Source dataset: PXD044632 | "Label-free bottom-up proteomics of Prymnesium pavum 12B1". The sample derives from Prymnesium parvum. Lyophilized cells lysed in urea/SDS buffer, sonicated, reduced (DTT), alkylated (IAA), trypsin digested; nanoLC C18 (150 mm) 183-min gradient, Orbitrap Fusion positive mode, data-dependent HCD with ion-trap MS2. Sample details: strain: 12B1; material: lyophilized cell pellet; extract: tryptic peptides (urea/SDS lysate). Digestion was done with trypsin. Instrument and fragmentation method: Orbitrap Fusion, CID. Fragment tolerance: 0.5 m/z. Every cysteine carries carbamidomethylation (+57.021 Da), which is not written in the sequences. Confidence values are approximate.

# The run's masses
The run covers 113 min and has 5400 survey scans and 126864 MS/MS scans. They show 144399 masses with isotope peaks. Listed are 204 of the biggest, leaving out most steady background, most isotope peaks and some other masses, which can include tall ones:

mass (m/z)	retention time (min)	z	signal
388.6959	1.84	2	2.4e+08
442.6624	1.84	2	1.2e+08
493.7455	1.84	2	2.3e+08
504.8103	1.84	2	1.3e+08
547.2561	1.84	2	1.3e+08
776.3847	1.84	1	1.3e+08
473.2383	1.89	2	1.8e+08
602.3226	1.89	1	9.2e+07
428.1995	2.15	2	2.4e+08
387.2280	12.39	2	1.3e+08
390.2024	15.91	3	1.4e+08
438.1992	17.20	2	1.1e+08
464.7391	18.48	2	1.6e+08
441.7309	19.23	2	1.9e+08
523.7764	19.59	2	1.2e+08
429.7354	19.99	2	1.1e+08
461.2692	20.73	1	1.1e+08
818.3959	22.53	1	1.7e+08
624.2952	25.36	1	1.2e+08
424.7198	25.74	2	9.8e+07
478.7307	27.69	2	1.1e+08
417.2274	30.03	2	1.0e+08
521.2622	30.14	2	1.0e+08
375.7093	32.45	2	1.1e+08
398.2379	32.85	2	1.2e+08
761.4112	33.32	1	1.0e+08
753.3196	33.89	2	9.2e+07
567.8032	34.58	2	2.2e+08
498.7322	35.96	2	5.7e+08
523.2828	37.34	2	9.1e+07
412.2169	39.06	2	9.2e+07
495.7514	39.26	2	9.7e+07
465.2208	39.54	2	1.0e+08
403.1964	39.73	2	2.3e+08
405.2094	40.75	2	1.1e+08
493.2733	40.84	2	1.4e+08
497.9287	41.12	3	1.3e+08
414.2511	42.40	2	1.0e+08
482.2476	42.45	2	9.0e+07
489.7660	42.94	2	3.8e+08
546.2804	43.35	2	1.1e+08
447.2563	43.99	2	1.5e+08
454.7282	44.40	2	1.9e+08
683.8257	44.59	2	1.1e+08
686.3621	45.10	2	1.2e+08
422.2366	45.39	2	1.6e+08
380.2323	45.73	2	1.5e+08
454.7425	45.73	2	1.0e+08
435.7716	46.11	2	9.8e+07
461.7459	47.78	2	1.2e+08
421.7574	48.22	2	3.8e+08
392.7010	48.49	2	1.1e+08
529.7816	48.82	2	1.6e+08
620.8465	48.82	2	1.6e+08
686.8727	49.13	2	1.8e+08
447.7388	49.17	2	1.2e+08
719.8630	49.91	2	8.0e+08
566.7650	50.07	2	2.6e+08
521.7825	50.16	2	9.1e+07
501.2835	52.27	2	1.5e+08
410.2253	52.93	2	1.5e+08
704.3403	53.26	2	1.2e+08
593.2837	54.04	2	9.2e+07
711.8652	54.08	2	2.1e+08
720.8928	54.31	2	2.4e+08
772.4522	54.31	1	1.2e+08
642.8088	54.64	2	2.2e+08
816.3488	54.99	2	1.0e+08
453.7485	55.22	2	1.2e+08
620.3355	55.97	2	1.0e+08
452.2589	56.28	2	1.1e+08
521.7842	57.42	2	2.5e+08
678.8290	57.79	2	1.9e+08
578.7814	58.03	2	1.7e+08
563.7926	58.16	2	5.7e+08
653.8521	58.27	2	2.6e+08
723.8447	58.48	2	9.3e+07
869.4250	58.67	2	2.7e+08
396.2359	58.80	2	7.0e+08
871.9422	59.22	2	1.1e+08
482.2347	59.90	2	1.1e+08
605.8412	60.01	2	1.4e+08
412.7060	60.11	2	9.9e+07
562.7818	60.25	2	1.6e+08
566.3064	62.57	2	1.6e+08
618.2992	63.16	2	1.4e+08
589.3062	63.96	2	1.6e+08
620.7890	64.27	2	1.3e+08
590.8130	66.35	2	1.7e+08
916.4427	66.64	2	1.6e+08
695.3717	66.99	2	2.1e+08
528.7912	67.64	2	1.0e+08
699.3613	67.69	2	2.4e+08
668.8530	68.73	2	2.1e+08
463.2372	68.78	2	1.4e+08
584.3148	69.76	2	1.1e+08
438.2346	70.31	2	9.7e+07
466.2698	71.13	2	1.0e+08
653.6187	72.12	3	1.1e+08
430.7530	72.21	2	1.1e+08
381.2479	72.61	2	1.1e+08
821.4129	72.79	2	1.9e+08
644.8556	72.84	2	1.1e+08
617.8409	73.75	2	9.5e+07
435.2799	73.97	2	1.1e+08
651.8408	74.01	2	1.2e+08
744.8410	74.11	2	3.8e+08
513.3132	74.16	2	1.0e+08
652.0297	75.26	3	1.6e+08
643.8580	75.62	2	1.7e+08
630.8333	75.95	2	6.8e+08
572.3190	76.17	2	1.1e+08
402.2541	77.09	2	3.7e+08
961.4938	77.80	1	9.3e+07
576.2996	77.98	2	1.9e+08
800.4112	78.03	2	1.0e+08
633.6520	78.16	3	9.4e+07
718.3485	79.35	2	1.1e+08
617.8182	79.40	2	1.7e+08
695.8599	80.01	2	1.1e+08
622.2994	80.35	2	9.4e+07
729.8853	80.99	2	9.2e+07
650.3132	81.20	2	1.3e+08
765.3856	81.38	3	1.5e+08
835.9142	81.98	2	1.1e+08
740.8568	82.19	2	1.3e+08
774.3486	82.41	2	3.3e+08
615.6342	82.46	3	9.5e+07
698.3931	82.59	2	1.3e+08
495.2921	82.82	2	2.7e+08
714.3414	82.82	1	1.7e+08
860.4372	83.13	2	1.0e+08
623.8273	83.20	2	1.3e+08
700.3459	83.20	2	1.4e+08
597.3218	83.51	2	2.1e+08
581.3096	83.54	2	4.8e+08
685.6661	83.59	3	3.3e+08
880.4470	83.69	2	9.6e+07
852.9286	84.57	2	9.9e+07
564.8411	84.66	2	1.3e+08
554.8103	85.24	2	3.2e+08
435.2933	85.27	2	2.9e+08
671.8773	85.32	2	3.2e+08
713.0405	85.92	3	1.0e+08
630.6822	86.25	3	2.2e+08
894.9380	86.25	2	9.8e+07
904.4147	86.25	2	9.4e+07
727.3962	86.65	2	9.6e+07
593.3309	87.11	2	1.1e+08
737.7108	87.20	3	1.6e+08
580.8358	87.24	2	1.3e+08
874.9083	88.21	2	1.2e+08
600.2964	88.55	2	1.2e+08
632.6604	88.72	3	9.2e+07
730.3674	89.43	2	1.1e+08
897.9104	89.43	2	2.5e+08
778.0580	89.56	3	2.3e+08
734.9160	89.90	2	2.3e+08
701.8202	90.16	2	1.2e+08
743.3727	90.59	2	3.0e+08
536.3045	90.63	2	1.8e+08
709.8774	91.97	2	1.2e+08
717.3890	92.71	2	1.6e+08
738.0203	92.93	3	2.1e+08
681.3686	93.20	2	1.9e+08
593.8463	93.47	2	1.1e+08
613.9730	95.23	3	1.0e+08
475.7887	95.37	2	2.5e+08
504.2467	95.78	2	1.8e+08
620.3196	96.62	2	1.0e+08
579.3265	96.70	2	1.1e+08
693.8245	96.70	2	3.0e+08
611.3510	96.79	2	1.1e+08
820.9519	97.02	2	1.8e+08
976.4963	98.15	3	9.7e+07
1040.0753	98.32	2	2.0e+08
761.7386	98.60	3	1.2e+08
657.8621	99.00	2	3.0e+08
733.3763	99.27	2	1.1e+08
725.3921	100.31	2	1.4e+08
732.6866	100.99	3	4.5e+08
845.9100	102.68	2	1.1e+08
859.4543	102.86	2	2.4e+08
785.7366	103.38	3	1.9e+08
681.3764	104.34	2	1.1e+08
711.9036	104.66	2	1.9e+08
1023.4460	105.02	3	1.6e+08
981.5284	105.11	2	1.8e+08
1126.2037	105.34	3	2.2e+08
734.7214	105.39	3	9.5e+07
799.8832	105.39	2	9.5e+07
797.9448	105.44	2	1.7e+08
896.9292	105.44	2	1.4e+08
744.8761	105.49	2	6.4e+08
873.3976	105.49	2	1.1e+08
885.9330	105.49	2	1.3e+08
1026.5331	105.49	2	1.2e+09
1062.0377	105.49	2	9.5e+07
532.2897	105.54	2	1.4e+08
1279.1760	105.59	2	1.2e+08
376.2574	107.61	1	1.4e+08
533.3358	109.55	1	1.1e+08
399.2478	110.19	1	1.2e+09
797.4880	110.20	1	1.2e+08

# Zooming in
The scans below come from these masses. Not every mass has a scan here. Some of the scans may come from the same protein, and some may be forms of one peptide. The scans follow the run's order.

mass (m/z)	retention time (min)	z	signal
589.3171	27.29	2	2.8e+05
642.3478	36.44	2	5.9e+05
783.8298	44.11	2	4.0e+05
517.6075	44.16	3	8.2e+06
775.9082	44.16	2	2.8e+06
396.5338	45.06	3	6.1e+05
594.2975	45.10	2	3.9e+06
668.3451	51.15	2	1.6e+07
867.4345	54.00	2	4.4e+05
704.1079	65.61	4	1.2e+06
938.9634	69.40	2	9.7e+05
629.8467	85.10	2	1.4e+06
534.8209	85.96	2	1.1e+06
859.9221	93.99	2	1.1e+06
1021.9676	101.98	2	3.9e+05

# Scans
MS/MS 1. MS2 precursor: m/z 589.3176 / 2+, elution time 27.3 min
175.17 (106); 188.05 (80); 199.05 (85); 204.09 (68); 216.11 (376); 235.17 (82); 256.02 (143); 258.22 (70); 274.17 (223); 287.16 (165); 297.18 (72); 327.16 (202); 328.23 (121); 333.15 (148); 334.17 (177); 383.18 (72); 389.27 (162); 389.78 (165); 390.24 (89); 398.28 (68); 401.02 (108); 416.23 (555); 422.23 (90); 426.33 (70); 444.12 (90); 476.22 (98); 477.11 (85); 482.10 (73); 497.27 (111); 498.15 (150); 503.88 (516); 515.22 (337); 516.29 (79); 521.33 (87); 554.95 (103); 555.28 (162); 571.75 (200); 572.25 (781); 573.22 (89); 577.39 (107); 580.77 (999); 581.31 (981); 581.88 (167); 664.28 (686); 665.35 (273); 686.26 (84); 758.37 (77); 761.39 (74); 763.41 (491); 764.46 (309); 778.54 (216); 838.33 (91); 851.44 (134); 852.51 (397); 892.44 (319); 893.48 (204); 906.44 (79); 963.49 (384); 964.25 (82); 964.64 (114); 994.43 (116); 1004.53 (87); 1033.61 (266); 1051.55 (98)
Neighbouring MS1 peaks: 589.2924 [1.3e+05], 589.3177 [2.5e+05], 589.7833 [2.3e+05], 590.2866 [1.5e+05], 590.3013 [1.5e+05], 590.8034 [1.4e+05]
Assignments: no assignments
Shortlist: no confident match

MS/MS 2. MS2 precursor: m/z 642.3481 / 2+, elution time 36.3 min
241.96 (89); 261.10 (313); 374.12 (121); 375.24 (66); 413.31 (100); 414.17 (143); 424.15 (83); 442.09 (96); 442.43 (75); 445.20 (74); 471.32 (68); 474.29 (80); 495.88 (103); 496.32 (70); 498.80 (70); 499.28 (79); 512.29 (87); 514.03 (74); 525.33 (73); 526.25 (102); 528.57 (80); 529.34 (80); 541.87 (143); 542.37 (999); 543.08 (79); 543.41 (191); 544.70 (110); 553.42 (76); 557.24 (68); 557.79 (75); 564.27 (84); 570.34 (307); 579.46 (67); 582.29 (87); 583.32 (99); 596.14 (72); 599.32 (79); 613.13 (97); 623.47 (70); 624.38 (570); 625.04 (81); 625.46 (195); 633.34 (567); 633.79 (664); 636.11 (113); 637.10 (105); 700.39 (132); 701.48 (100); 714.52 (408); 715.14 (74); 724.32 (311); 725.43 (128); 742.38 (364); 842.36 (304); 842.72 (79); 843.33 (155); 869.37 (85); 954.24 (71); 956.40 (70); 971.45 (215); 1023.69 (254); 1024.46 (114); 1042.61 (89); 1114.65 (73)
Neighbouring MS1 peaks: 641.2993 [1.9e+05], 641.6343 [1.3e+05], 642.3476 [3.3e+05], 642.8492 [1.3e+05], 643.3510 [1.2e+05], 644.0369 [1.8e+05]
Assignments:
y2+ 261.10
y3+ 374.12
y4+ 445.20
y5+ 542.37
y7+ 714.52
y8+ 842.36
y9+ 971.45
y10+ 1042.61
y11++ 557.24
b3+ 241.96
b5+ 442.09
b6+ 570.34
b8+ 742.38
b11+ 1023.69
y5-NH3+ 525.33
b5-H2O+ 424.15
b6-NH3+ 553.42
b7-H2O+ 623.47
b8-H2O+ 724.32
a5+ 414.17
p-H2O++ 633.79
b8-H2O+ M+1 725.43
Shortlist:
#1 VAAAEQATPALNK (high, 99%)

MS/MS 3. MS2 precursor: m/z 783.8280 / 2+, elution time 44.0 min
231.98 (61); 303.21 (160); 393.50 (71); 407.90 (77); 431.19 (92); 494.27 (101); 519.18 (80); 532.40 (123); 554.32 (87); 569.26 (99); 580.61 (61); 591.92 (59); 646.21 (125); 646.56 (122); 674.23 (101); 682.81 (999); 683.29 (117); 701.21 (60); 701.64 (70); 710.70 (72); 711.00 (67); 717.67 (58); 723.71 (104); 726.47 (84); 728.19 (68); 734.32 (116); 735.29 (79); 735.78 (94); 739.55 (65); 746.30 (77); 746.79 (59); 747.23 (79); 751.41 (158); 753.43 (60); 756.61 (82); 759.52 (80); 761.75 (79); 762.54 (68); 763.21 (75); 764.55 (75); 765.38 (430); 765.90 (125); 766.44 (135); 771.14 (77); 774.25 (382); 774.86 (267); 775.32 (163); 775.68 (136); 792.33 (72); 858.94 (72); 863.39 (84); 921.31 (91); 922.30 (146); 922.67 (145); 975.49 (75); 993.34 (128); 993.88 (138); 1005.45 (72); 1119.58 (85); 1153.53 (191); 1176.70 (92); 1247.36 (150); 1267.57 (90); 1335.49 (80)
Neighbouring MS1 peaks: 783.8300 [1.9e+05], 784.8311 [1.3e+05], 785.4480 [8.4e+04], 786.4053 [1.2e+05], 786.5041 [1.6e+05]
Assignments:
y2+ 231.98
y3+ 303.21
y4+ 431.19
y5+ 532.40
y6+ 646.21
y8+ 922.30
y9+ 993.34
y10+ 1153.53
y11+ 1267.57
y12++ 682.81
y13++ 726.47
b7+ 792.33
b8+ 921.31
b12+ 1335.49
y9-H2O+ 975.49
b11-NH3+ 1247.36
p-H2O++ 774.86
Shortlist:
#1 DSPNCAFENTQAGR (high, 99%)

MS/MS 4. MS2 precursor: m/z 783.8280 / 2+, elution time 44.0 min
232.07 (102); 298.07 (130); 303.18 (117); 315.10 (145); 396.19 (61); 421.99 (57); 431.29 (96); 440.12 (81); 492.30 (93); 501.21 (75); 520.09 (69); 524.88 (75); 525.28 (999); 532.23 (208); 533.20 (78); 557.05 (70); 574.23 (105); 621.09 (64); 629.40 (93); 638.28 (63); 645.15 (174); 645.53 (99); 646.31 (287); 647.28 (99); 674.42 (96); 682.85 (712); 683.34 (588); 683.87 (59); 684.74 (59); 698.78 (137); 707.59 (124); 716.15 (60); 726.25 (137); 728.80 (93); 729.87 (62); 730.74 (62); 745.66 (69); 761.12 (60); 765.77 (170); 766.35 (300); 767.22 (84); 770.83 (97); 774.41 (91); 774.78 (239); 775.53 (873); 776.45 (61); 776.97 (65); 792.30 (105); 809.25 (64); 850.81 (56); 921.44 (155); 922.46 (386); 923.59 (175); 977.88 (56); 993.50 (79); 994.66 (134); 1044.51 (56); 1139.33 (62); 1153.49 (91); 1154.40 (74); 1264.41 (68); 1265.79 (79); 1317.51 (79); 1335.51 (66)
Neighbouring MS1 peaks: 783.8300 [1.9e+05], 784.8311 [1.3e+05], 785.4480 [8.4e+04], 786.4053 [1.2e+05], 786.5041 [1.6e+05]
Same precursor as scan 3 and at about the same time. Recurring here: scan 3's y4+, y5+, y6+, y8+, y9+, y10+, y12++ and y13++.
Assignments:
y2+ 232.07
y3+ 303.18
y4+ 431.29
y5+ 532.23
y6+ 646.31
y8+ 922.46
y9+ 993.50
y10+ 1153.49
y12++ 682.85
y13++ 726.25
b5+ 574.23
b6+ 645.15
b7+ 792.30
b8+ 921.44
b11+ 1264.41
b12+ 1335.51
y6-NH3+ 629.40
b4-H2O+ 396.19
b5-NH3+ 557.05
b12-H2O+ 1317.51
p-H2O++ 774.78
y5+ M+1 533.20
y6+ M+1 647.28
y8+ M+1 923.59
y10+ M+1 1154.40
Shortlist:
#1 DSPNCAFENTQAGR (high, 99%)

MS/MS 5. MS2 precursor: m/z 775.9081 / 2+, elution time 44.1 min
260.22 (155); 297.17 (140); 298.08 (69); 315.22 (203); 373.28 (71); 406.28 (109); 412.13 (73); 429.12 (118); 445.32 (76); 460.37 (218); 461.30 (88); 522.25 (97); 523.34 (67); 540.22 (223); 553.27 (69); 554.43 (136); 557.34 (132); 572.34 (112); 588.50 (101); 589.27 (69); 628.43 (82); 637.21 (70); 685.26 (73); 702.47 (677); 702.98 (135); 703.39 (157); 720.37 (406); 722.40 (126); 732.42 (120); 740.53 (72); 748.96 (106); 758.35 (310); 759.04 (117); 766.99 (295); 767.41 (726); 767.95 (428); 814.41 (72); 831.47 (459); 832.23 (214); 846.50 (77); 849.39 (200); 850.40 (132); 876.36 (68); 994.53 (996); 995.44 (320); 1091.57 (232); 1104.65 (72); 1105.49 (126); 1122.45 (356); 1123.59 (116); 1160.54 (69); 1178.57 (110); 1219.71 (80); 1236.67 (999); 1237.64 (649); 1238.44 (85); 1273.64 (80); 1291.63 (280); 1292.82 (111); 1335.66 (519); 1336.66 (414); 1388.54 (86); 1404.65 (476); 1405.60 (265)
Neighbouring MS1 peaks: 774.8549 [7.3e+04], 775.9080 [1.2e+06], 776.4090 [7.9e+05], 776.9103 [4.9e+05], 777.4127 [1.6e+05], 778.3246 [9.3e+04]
Assignments:
y2+ 260.22
y3+ 373.28
y4+ 460.37
y5+ 588.50
y6+ 702.47
y7+ 831.47
y8+ 994.53
y9+ 1122.45
y10+ 1236.67
y11+ 1335.66
y12++ 732.42
b3+ 315.22
b4+ 429.12
b5+ 557.34
b6+ 720.37
b7+ 849.39
b9+ 1091.57
b10+ 1178.57
b11+ 1291.63
b12+ 1404.65
b12++ 702.98
y6-NH3+ 685.26
y7-NH3+ 814.41
y9-H2O+ 1104.65
y9-NH3+ 1105.49
b3-H2O+ 297.17
b4-NH3+ 412.13
b5-NH3+ 540.22
b10-H2O+ 1160.54
b11-H2O+ 1273.64
p-H2O++ 767.41
y4+ M+1 461.30
b7+ M+1 850.40
y8+ M+1 995.44
y9+ M+1 1123.59
y10+ M+1 1237.64
b11+ M+1 1292.82
y11+ M+1 1336.66
b12+ M+1 1405.60
Shortlist:
#1 SKVNQYENQSLIK (high, 99%)

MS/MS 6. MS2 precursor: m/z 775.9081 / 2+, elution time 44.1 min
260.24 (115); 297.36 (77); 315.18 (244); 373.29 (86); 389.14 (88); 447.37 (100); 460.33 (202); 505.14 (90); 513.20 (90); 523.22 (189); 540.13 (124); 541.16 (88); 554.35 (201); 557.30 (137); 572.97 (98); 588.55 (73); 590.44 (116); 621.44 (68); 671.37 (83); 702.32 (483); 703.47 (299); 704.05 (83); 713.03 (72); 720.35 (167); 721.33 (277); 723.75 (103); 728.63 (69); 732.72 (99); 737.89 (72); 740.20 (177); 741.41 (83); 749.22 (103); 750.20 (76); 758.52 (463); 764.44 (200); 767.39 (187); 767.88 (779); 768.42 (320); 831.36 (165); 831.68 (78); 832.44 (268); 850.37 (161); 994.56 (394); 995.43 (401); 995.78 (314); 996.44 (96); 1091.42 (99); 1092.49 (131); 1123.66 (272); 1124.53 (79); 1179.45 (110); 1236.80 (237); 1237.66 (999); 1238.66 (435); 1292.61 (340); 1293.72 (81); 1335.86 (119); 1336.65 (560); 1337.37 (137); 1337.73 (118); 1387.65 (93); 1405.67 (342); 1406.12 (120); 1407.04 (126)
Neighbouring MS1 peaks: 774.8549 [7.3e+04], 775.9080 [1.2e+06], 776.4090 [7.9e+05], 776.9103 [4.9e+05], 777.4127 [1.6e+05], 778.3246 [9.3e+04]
The same precursor as scan 5 and at about the same time. Recurring here: that scan's b6+, b9+, y2+, y3+, y4+, y5+, y6+ and y8+.
Assignments:
y2+ 260.24
y3+ 373.29
y4+ 460.33
y5+ 588.55
y6+ 702.32
y8+ 994.56
b3+ 315.18
b5+ 557.30
b6+ 720.35
b9+ 1091.42
b3-H2O+ 297.36
b7-NH3+ 832.44
b12-NH3+ 1387.65
b7-H2O+ or y7+ 831.36
p-NH3++ 767.88
Shortlist:
#1 SKVNQYENQSLIK (high, 99%)

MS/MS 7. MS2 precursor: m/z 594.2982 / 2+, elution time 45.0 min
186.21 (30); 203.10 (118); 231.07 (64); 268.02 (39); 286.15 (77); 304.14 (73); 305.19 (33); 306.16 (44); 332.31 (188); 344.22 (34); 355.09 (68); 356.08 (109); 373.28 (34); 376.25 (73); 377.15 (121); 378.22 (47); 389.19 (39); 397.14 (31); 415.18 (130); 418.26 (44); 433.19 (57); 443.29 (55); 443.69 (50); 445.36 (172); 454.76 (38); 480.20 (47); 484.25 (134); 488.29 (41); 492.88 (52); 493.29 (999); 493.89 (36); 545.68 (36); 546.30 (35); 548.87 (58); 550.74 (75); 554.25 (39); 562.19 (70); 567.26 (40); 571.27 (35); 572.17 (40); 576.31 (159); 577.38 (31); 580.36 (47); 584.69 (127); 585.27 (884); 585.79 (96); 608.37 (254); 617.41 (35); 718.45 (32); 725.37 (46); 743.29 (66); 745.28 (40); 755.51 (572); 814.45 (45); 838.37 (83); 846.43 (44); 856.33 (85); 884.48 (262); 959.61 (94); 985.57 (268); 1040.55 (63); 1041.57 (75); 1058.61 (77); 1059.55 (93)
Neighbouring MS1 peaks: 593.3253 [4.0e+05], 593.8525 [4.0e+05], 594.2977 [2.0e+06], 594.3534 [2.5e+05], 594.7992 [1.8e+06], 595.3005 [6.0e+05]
Assignments:
y3+ 332.31
y4+ 445.36
y5+ 608.37
y6+ 755.51
y7+ 884.48
y8+ 985.57
y8++ 493.29
b2+ 203.10
b3+ 304.14
b4+ 433.19
b5+ 580.36
b6+ 743.29
b7+ 856.33
b9+ 1041.57
y8-H2O++ 484.25
b3-H2O+ 286.15
b4-H2O+ 415.18
b5-H2O+ 562.19
b6-H2O+ 725.37
b7-H2O+ 838.37
p-H2O++ 585.27
Shortlist:
#1 SDTEFYLGKK (high, 99%)

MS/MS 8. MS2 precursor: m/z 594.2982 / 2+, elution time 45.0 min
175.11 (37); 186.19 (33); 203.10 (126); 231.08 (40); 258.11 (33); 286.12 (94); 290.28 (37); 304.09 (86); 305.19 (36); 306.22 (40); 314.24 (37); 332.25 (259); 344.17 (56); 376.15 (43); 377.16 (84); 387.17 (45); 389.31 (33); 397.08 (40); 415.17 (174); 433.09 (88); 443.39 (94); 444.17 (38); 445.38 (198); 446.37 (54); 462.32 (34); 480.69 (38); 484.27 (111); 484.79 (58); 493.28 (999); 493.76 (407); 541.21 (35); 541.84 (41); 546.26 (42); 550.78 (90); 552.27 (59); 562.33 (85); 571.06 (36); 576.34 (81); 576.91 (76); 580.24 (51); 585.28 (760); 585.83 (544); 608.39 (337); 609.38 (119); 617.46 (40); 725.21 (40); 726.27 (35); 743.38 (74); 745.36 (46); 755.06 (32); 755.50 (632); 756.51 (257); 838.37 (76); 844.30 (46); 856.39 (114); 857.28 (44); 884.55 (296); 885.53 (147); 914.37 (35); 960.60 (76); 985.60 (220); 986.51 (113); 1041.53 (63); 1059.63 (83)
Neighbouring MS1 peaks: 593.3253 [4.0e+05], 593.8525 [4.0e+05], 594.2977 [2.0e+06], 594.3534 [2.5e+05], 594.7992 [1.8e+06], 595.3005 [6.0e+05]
The same precursor as scan 7 and at about the same time. The peaks in common include scan 7's b9+, y3+, y4+, y5+, y6+, y7+, y8+ and y8++.
Assignments:
y3+ 332.25
y4+ 445.38
y5+ 608.39
y6+ 755.50
y7+ 884.55
y8+ 985.60
y8++ 493.28
y9++ 550.78
b2+ 203.10
b3+ 304.09
b4+ 433.09
b5+ 580.24
b6+ 743.38
b7+ 856.39
b9+ 1041.53
y2-NH3+ 258.11
y3-H2O+ 314.24
y8-H2O++ 484.27
b3-H2O+ 286.12
b4-H2O+ 415.17
b5-H2O+ 562.33
b6-H2O+ 725.21
b7-H2O+ 838.37
a2+ 175.11
a5+ 552.27
p-H2O++ 585.28
y4+ M+1 446.37
y5+ M+1 609.38
y6+ M+1 756.51
b7+ M+1 857.28
y7+ M+1 885.53
y8+ M+1 986.51
Shortlist:
#1 SDTEFYLGKK (high, 99%)

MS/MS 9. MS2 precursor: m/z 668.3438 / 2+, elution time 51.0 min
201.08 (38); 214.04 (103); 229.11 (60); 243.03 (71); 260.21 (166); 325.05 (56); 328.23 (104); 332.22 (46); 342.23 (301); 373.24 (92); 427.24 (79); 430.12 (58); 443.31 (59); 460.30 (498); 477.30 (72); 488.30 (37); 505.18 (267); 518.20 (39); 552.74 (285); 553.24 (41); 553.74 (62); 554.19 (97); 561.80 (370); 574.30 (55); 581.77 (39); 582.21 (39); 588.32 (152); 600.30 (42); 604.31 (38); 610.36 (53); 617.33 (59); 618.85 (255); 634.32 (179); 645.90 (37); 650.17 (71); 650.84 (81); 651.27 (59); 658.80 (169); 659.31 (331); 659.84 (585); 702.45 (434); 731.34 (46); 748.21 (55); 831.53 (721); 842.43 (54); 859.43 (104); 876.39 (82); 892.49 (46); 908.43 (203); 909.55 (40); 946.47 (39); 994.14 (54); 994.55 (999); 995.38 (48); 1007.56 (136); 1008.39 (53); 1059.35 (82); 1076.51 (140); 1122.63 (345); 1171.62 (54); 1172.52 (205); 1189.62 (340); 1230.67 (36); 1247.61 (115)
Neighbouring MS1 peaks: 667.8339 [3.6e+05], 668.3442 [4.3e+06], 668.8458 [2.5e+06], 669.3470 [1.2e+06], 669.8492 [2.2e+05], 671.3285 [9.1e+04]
Compared with scan 5, this peptide measures about 215.13 Da lighter. Shared peaks include scan 5's y2+, y3+, y4+, y5+, y6+, y7+, y8+ and y9+. Shifted by that mass: that scan's b4+ to 214.04 (b2+ here), b5+ to 342.23 (b3+ here), b6+ to 505.18 (b4+ here), b7+ to 634.32 (b5+ here), b9+ to 876.39 (b7+ here).
Assignments:
y2+ 260.21
y3+ 373.24
y4+ 460.30
y5+ 588.32
y6+ 702.45
y7+ 831.53
y8+ 994.55
y9+ 1122.63
y9++ 561.80
y10++ 618.85
b2+ 214.04
b3+ 342.23
b4+ 505.18
b5+ 634.32
b6+ 748.21
b7+ 876.39
b9+ 1076.51
b10+ 1189.62
y4-NH3+ 443.31
b3-NH3+ 325.05
b4-NH3+ 488.30
b5-NH3+ 617.33
b6-NH3+ 731.34
b7-NH3+ 859.43
b8-NH3+ 946.47
b10-H2O+ 1171.62
b10-NH3+ 1172.52
a4+ 477.30
p-H2O++ 659.84
y8+ M+1 995.38
Shortlist:
#1 VNQYENQSLIK (high, 99%)

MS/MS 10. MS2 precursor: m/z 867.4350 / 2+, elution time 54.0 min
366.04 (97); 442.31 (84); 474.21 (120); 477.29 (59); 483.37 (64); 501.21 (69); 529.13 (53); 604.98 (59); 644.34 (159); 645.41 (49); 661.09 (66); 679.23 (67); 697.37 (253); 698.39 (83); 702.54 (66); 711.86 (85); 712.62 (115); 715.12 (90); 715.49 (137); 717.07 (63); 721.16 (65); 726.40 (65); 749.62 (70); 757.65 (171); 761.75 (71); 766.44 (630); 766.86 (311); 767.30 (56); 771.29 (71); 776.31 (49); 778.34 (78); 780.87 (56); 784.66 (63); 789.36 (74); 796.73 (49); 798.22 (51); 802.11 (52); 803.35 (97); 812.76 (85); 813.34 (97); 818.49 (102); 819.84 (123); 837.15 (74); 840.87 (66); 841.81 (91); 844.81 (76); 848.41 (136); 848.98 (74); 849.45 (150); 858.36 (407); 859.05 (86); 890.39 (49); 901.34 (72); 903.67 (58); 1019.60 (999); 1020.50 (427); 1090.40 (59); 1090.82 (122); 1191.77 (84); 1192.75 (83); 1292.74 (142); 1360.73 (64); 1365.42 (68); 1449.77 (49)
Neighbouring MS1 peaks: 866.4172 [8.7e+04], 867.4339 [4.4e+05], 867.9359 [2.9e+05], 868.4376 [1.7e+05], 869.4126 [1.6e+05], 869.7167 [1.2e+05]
Assignments:
y9+ 1019.60
y10+ 1090.82
y11+ 1191.77
y12+ 1292.74
y15++ 766.44
b5+ 442.31
b7+ 644.34
b8+ 715.49
b14+ 1360.73
y7-NH3+ 818.49
y15-H2O++ 757.65
b8-H2O+ 697.37
p-H2O++ 858.36
b7+ M+1 645.41
b8-H2O+ M+1 698.39
y9+ M+1 1020.50
Shortlist:
#1 TTPAATTAPSSSTWVQK (high, 99%)

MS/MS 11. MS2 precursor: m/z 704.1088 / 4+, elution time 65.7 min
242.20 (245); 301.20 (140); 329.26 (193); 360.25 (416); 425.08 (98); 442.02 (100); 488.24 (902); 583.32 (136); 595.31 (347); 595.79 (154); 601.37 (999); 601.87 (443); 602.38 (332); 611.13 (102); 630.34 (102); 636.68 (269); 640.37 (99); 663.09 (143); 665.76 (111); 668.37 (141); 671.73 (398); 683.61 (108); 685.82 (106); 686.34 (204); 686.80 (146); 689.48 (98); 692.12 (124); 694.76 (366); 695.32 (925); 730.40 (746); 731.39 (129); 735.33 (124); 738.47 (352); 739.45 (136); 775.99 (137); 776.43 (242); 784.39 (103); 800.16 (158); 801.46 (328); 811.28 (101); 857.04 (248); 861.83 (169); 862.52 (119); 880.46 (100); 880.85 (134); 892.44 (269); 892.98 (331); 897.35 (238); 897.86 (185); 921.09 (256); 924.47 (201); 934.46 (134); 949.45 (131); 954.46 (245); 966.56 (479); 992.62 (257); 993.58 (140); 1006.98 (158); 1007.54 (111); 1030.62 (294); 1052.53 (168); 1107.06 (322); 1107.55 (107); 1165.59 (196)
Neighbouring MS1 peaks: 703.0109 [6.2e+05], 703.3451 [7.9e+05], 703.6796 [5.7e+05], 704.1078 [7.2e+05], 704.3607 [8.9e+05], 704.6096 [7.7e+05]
Assignments:
y3+ 360.25
y4+ 488.24
y5+ 601.37
y5++ 301.20
y6+ 730.40
y7+ 801.46
y10+ 1030.62
b12++ 601.87
b16++ 800.16
b18++ 892.44
b18+++ 595.31
b19++ 921.09
b20++ 949.45
b21++ 1006.98
b21+++ 671.73
b23++ 1107.06
b23+++ 738.47
y5-H2O+ 583.32
y7-NH3+ 784.39
b17++ or b26+++ 857.04
y6+ M+1 731.39
Shortlist:
#1 GETHVPVVVGARPGIENAGGDAEIQNAR (high, 99%)

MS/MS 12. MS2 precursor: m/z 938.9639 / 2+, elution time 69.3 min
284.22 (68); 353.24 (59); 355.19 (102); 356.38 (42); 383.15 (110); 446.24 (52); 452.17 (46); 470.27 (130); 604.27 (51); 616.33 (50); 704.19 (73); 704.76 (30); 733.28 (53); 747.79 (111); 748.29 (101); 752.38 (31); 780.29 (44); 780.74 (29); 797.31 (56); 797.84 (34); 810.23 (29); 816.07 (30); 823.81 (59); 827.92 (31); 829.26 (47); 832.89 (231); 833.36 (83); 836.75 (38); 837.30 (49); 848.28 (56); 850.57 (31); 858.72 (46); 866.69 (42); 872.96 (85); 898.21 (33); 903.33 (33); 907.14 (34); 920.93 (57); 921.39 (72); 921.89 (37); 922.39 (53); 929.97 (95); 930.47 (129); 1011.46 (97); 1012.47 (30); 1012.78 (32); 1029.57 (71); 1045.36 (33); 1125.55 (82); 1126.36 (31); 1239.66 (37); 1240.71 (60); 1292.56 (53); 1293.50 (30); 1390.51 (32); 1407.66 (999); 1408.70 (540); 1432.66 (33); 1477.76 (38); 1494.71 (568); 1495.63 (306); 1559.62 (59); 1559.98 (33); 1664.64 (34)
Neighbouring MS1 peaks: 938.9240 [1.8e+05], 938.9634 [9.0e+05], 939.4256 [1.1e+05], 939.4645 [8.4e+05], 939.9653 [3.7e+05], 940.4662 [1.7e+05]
Assignments:
y4+ 446.24
y6+ 604.27
y7+ 733.28
y8+ 848.28
y9+ 1011.46
y10+ 1125.55
y11+ 1239.66
y13+ 1407.66
y14+ 1494.71
y14++ 747.79
y15++ 797.31
y16++ 832.89
b3+ 284.22
b4+ 383.15
b5+ 470.27
b8+ 752.38
b10+ 1029.57
y12-H2O+ 1292.56
y14-NH3+ 1477.76
a4+ 355.19
p-H2O++ 929.97
y10+ M+1 1126.36
y13+ M+1 1408.70
y14+ M+1 1495.63
Shortlist:
#1 IVAVSPANNYDEGTGELK (high, 99%)

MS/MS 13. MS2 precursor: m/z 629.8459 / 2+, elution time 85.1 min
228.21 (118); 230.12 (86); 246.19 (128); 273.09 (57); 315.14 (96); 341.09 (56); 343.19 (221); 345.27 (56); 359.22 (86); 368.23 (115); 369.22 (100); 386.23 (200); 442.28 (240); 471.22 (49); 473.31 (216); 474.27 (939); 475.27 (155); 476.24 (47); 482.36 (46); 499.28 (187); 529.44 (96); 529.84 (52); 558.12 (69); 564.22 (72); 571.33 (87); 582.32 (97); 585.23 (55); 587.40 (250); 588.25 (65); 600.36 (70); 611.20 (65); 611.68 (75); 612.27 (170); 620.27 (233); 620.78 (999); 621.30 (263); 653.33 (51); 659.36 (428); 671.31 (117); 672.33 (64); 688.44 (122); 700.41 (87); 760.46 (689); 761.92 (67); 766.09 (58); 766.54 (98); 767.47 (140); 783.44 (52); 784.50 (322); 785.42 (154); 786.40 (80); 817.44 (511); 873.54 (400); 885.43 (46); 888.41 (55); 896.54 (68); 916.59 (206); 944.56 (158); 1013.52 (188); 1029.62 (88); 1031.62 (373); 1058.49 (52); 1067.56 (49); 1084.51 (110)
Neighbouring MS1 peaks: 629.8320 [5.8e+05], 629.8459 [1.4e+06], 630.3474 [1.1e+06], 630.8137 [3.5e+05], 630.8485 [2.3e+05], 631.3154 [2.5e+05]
Assignments:
y2+ 246.19
y3+ 359.22
y4+ 473.31
y5+ 659.36
y6+ 760.46
y7+ 873.54
y8+ 944.56
y9+ 1031.62
b2+ 228.21
b3+ 315.14
b4+ 386.23
b5+ 499.28
b6+ 600.36
b9+ 1013.52
b10+ 1084.51
b4-H2O+ 368.23
b5-NH3+ 482.36
b6-H2O+ 582.32
b10-NH3+ 1067.56
p-H2O++ 620.78
Shortlist:
#1 INSALTWNLAR (high, 99%)

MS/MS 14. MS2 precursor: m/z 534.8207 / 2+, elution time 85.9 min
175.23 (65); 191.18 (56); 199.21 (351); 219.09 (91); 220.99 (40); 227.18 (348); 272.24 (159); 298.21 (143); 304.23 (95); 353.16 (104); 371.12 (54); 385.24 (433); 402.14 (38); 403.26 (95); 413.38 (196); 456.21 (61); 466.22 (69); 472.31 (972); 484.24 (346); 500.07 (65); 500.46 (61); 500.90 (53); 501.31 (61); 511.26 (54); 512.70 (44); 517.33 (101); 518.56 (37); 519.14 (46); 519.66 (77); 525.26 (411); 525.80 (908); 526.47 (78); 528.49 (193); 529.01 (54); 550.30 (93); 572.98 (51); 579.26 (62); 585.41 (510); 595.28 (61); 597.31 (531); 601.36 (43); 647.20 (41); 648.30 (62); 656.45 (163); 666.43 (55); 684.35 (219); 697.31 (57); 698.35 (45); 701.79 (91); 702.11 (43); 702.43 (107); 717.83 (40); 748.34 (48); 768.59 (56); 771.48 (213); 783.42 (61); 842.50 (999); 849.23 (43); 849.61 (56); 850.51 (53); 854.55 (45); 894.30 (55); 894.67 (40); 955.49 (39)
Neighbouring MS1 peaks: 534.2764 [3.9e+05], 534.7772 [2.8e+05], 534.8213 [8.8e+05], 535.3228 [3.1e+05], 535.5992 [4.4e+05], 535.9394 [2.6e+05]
Assignments:
y1+ 175.23
y2+ 272.24
y3+ 371.12
y4+ 472.31
y6+ 656.45
y7+ 771.48
y8+ 842.50
y9+ 955.49
b2+ 227.18
b3+ 298.21
b4+ 413.38
b6+ 597.31
b9+ 894.67
y3-H2O+ 353.16
a2+ 199.21
a4+ 385.24
p-H2O++ 525.80
Shortlist:
#1 LLADLATVPR (fairly high, 85%)
#2 LLADALTVPR (very low, 10%)
These differ by one swap of neighbours.

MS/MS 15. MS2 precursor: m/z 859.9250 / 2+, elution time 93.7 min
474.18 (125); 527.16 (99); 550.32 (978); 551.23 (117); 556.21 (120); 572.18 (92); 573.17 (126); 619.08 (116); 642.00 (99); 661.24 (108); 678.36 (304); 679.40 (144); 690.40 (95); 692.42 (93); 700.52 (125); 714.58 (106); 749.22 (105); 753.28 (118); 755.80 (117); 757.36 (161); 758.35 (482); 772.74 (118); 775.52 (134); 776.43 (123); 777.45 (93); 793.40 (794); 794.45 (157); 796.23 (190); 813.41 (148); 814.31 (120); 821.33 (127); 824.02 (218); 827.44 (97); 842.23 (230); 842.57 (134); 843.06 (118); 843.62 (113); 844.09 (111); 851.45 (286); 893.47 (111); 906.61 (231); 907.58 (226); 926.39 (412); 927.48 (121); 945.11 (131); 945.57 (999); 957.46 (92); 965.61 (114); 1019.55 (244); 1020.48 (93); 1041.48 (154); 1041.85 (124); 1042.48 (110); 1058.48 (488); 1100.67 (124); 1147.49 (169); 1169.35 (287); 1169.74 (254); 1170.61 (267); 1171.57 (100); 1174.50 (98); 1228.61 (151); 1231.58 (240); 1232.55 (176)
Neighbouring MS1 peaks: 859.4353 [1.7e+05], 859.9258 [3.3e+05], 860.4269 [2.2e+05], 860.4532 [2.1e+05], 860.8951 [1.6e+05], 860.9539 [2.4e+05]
Assignments:
y4+ 550.32
y5+ 678.36
y6+ 793.40
y7+ 906.61
y8+ 1019.55
y9+ 1147.49
b6+ 572.18
b7+ 700.52
b8+ 813.41
b9+ 926.39
b10+ 1041.48
b11+ 1169.74
y4+ M+1 551.23
y5+ M+1 679.40
y6+ M+1 794.45
b9+ M+1 927.48
y8+ M+1 1020.48
Shortlist:
#1 GAVDTQQLIDQPFMR (high, 99%)

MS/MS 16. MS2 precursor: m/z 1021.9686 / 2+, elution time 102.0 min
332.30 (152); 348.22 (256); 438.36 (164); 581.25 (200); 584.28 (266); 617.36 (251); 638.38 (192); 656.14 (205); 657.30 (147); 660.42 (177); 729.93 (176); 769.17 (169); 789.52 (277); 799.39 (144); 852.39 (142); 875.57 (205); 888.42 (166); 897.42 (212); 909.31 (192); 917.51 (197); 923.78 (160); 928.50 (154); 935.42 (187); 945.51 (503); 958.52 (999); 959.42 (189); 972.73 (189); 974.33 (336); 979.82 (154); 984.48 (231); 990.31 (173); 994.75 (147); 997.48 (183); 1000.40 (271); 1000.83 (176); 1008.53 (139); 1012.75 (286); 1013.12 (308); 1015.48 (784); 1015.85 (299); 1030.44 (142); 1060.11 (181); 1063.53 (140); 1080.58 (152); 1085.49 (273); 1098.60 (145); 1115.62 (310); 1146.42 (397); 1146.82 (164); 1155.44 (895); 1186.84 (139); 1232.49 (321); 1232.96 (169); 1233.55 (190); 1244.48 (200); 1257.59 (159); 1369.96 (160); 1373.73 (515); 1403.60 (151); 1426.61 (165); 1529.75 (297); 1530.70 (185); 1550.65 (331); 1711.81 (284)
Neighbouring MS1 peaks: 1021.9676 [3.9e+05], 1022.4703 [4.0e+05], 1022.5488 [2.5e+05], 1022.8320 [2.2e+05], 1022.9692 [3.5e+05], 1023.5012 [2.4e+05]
Assignments:
y4+ 348.22
y7+ 617.36
y10+ 958.52
y11+ 1015.48
y12+ 1146.42
y14+ 1403.60
y15+ 1550.65
b7+ 897.42
b9+ 1085.49
b12+ 1426.61
y11-H2O+ 997.48
y13-NH3+ 1257.59
a8+ 1000.40
p-H2O++ 1013.12
y10+ M+1 959.42
Shortlist:
#1 YDTIFEQMGPEDGLVSGGK (fairly high, 90%)

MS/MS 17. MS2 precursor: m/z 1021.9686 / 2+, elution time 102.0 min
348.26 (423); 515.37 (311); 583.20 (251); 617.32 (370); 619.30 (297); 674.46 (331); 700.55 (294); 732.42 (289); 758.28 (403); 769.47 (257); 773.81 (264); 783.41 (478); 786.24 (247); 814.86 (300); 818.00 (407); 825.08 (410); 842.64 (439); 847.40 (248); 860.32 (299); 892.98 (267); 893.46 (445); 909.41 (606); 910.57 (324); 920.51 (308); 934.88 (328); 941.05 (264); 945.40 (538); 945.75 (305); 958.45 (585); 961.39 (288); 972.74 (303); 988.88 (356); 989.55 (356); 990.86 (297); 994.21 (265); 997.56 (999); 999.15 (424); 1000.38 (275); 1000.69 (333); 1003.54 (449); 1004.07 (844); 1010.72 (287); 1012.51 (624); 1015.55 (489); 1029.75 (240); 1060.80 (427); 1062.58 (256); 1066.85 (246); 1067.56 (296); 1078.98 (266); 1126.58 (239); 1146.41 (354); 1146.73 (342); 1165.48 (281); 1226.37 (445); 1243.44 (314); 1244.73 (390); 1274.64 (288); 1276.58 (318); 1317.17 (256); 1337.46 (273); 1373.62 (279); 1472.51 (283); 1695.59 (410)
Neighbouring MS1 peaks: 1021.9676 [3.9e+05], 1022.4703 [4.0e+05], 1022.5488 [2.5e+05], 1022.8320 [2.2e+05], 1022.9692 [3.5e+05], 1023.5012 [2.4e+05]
Same precursor as scan 16 and at about the same time. Recurring here: scan 16's y4+, y7+, y10+, y11+ and y12+.
Assignments:
y4+ 348.26
y7+ 617.32
y8+ 732.42
y10+ 958.45
y11+ 1015.55
y12+ 1146.41
y13+ 1274.64
b6+ 769.47
b15+ 1695.59
b9-H2O+ 1067.56
b10-NH3+ 1165.48
Shortlist:
#1 YDTIFEQMGPEDGLVSGGK (fairly high, 90%)

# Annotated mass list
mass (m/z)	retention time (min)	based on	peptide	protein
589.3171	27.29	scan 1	no label	-
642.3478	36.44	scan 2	VAAAEQATPALNK	Fatty acid desaturase domain-containing protein (A0AB34K415)
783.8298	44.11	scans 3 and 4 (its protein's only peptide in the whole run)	DSPNCAFENTQAGR	rhomboid protease (A0AB34IRA5) (rests on one peptide)
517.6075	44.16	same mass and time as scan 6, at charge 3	SKVNQYENQSLIK	60S ribosomal protein L35a (A0AB34ISS4)
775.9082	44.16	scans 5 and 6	SKVNQYENQSLIK	60S ribosomal protein L35a (A0AB34ISS4)
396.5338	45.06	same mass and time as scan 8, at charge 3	SDTEFYLGKK	60S ribosomal protein L35a (A0AB34ISS4)
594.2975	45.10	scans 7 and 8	SDTEFYLGKK	60S ribosomal protein L35a (A0AB34ISS4)
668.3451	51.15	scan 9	VNQYENQSLIK	60S ribosomal protein L35a (A0AB34ISS4)
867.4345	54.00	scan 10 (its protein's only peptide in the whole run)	TTPAATTAPSSSTWVQK	ZNF598/HEL2 PAH domain-containing protein (A0AB34IV73) (rests on one peptide)
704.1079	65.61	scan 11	GETHVPVVVGARPGIENAGGDAEIQNAR	Fatty acid desaturase domain-containing protein (A0AB34K415)
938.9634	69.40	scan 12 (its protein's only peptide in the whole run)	IVAVSPANNYDEGTGELK	Small ribosomal subunit protein mS35 mitochondrial conserved domain-containing protein (A0AB34JZF4) (rests on one peptide)
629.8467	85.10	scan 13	INSALTWNLAR	Uncharacterized protein (A0AB34JYJ4)
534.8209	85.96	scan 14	LLADLATVPR	Uncharacterized protein (A0AB34JYJ4)
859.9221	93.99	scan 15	GAVDTQQLIDQPFMR	Nucleotide-diphospho-sugar transferase domain-containing protein (A0AB34K0G7)
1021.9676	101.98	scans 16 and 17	YDTIFEQMGPEDGLVSGGK	Uncharacterized protein (A0AB34JYJ4)

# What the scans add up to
- Scans 2 and 11: 2 peptides of Fatty acid desaturase domain-containing protein (AB1Y20_015821, A0AB34K415). These scans cover residues 32-44 and 184-211 of its 426 residues.
- Scans 5, 6, 7, 8 and 9: 3 peptides of 60S ribosomal protein L35a (AB1Y20_010896, A0AB34ISS4). These scans cover residues 23-35 and 43-52 of its 111 residues.
- Scans 13, 14, 16 and 17: 3 peptides of Uncharacterized protein (AB1Y20_016082, A0AB34JYJ4). These scans cover residues 229-239, 275-284 and 502-520 of its 585 residues.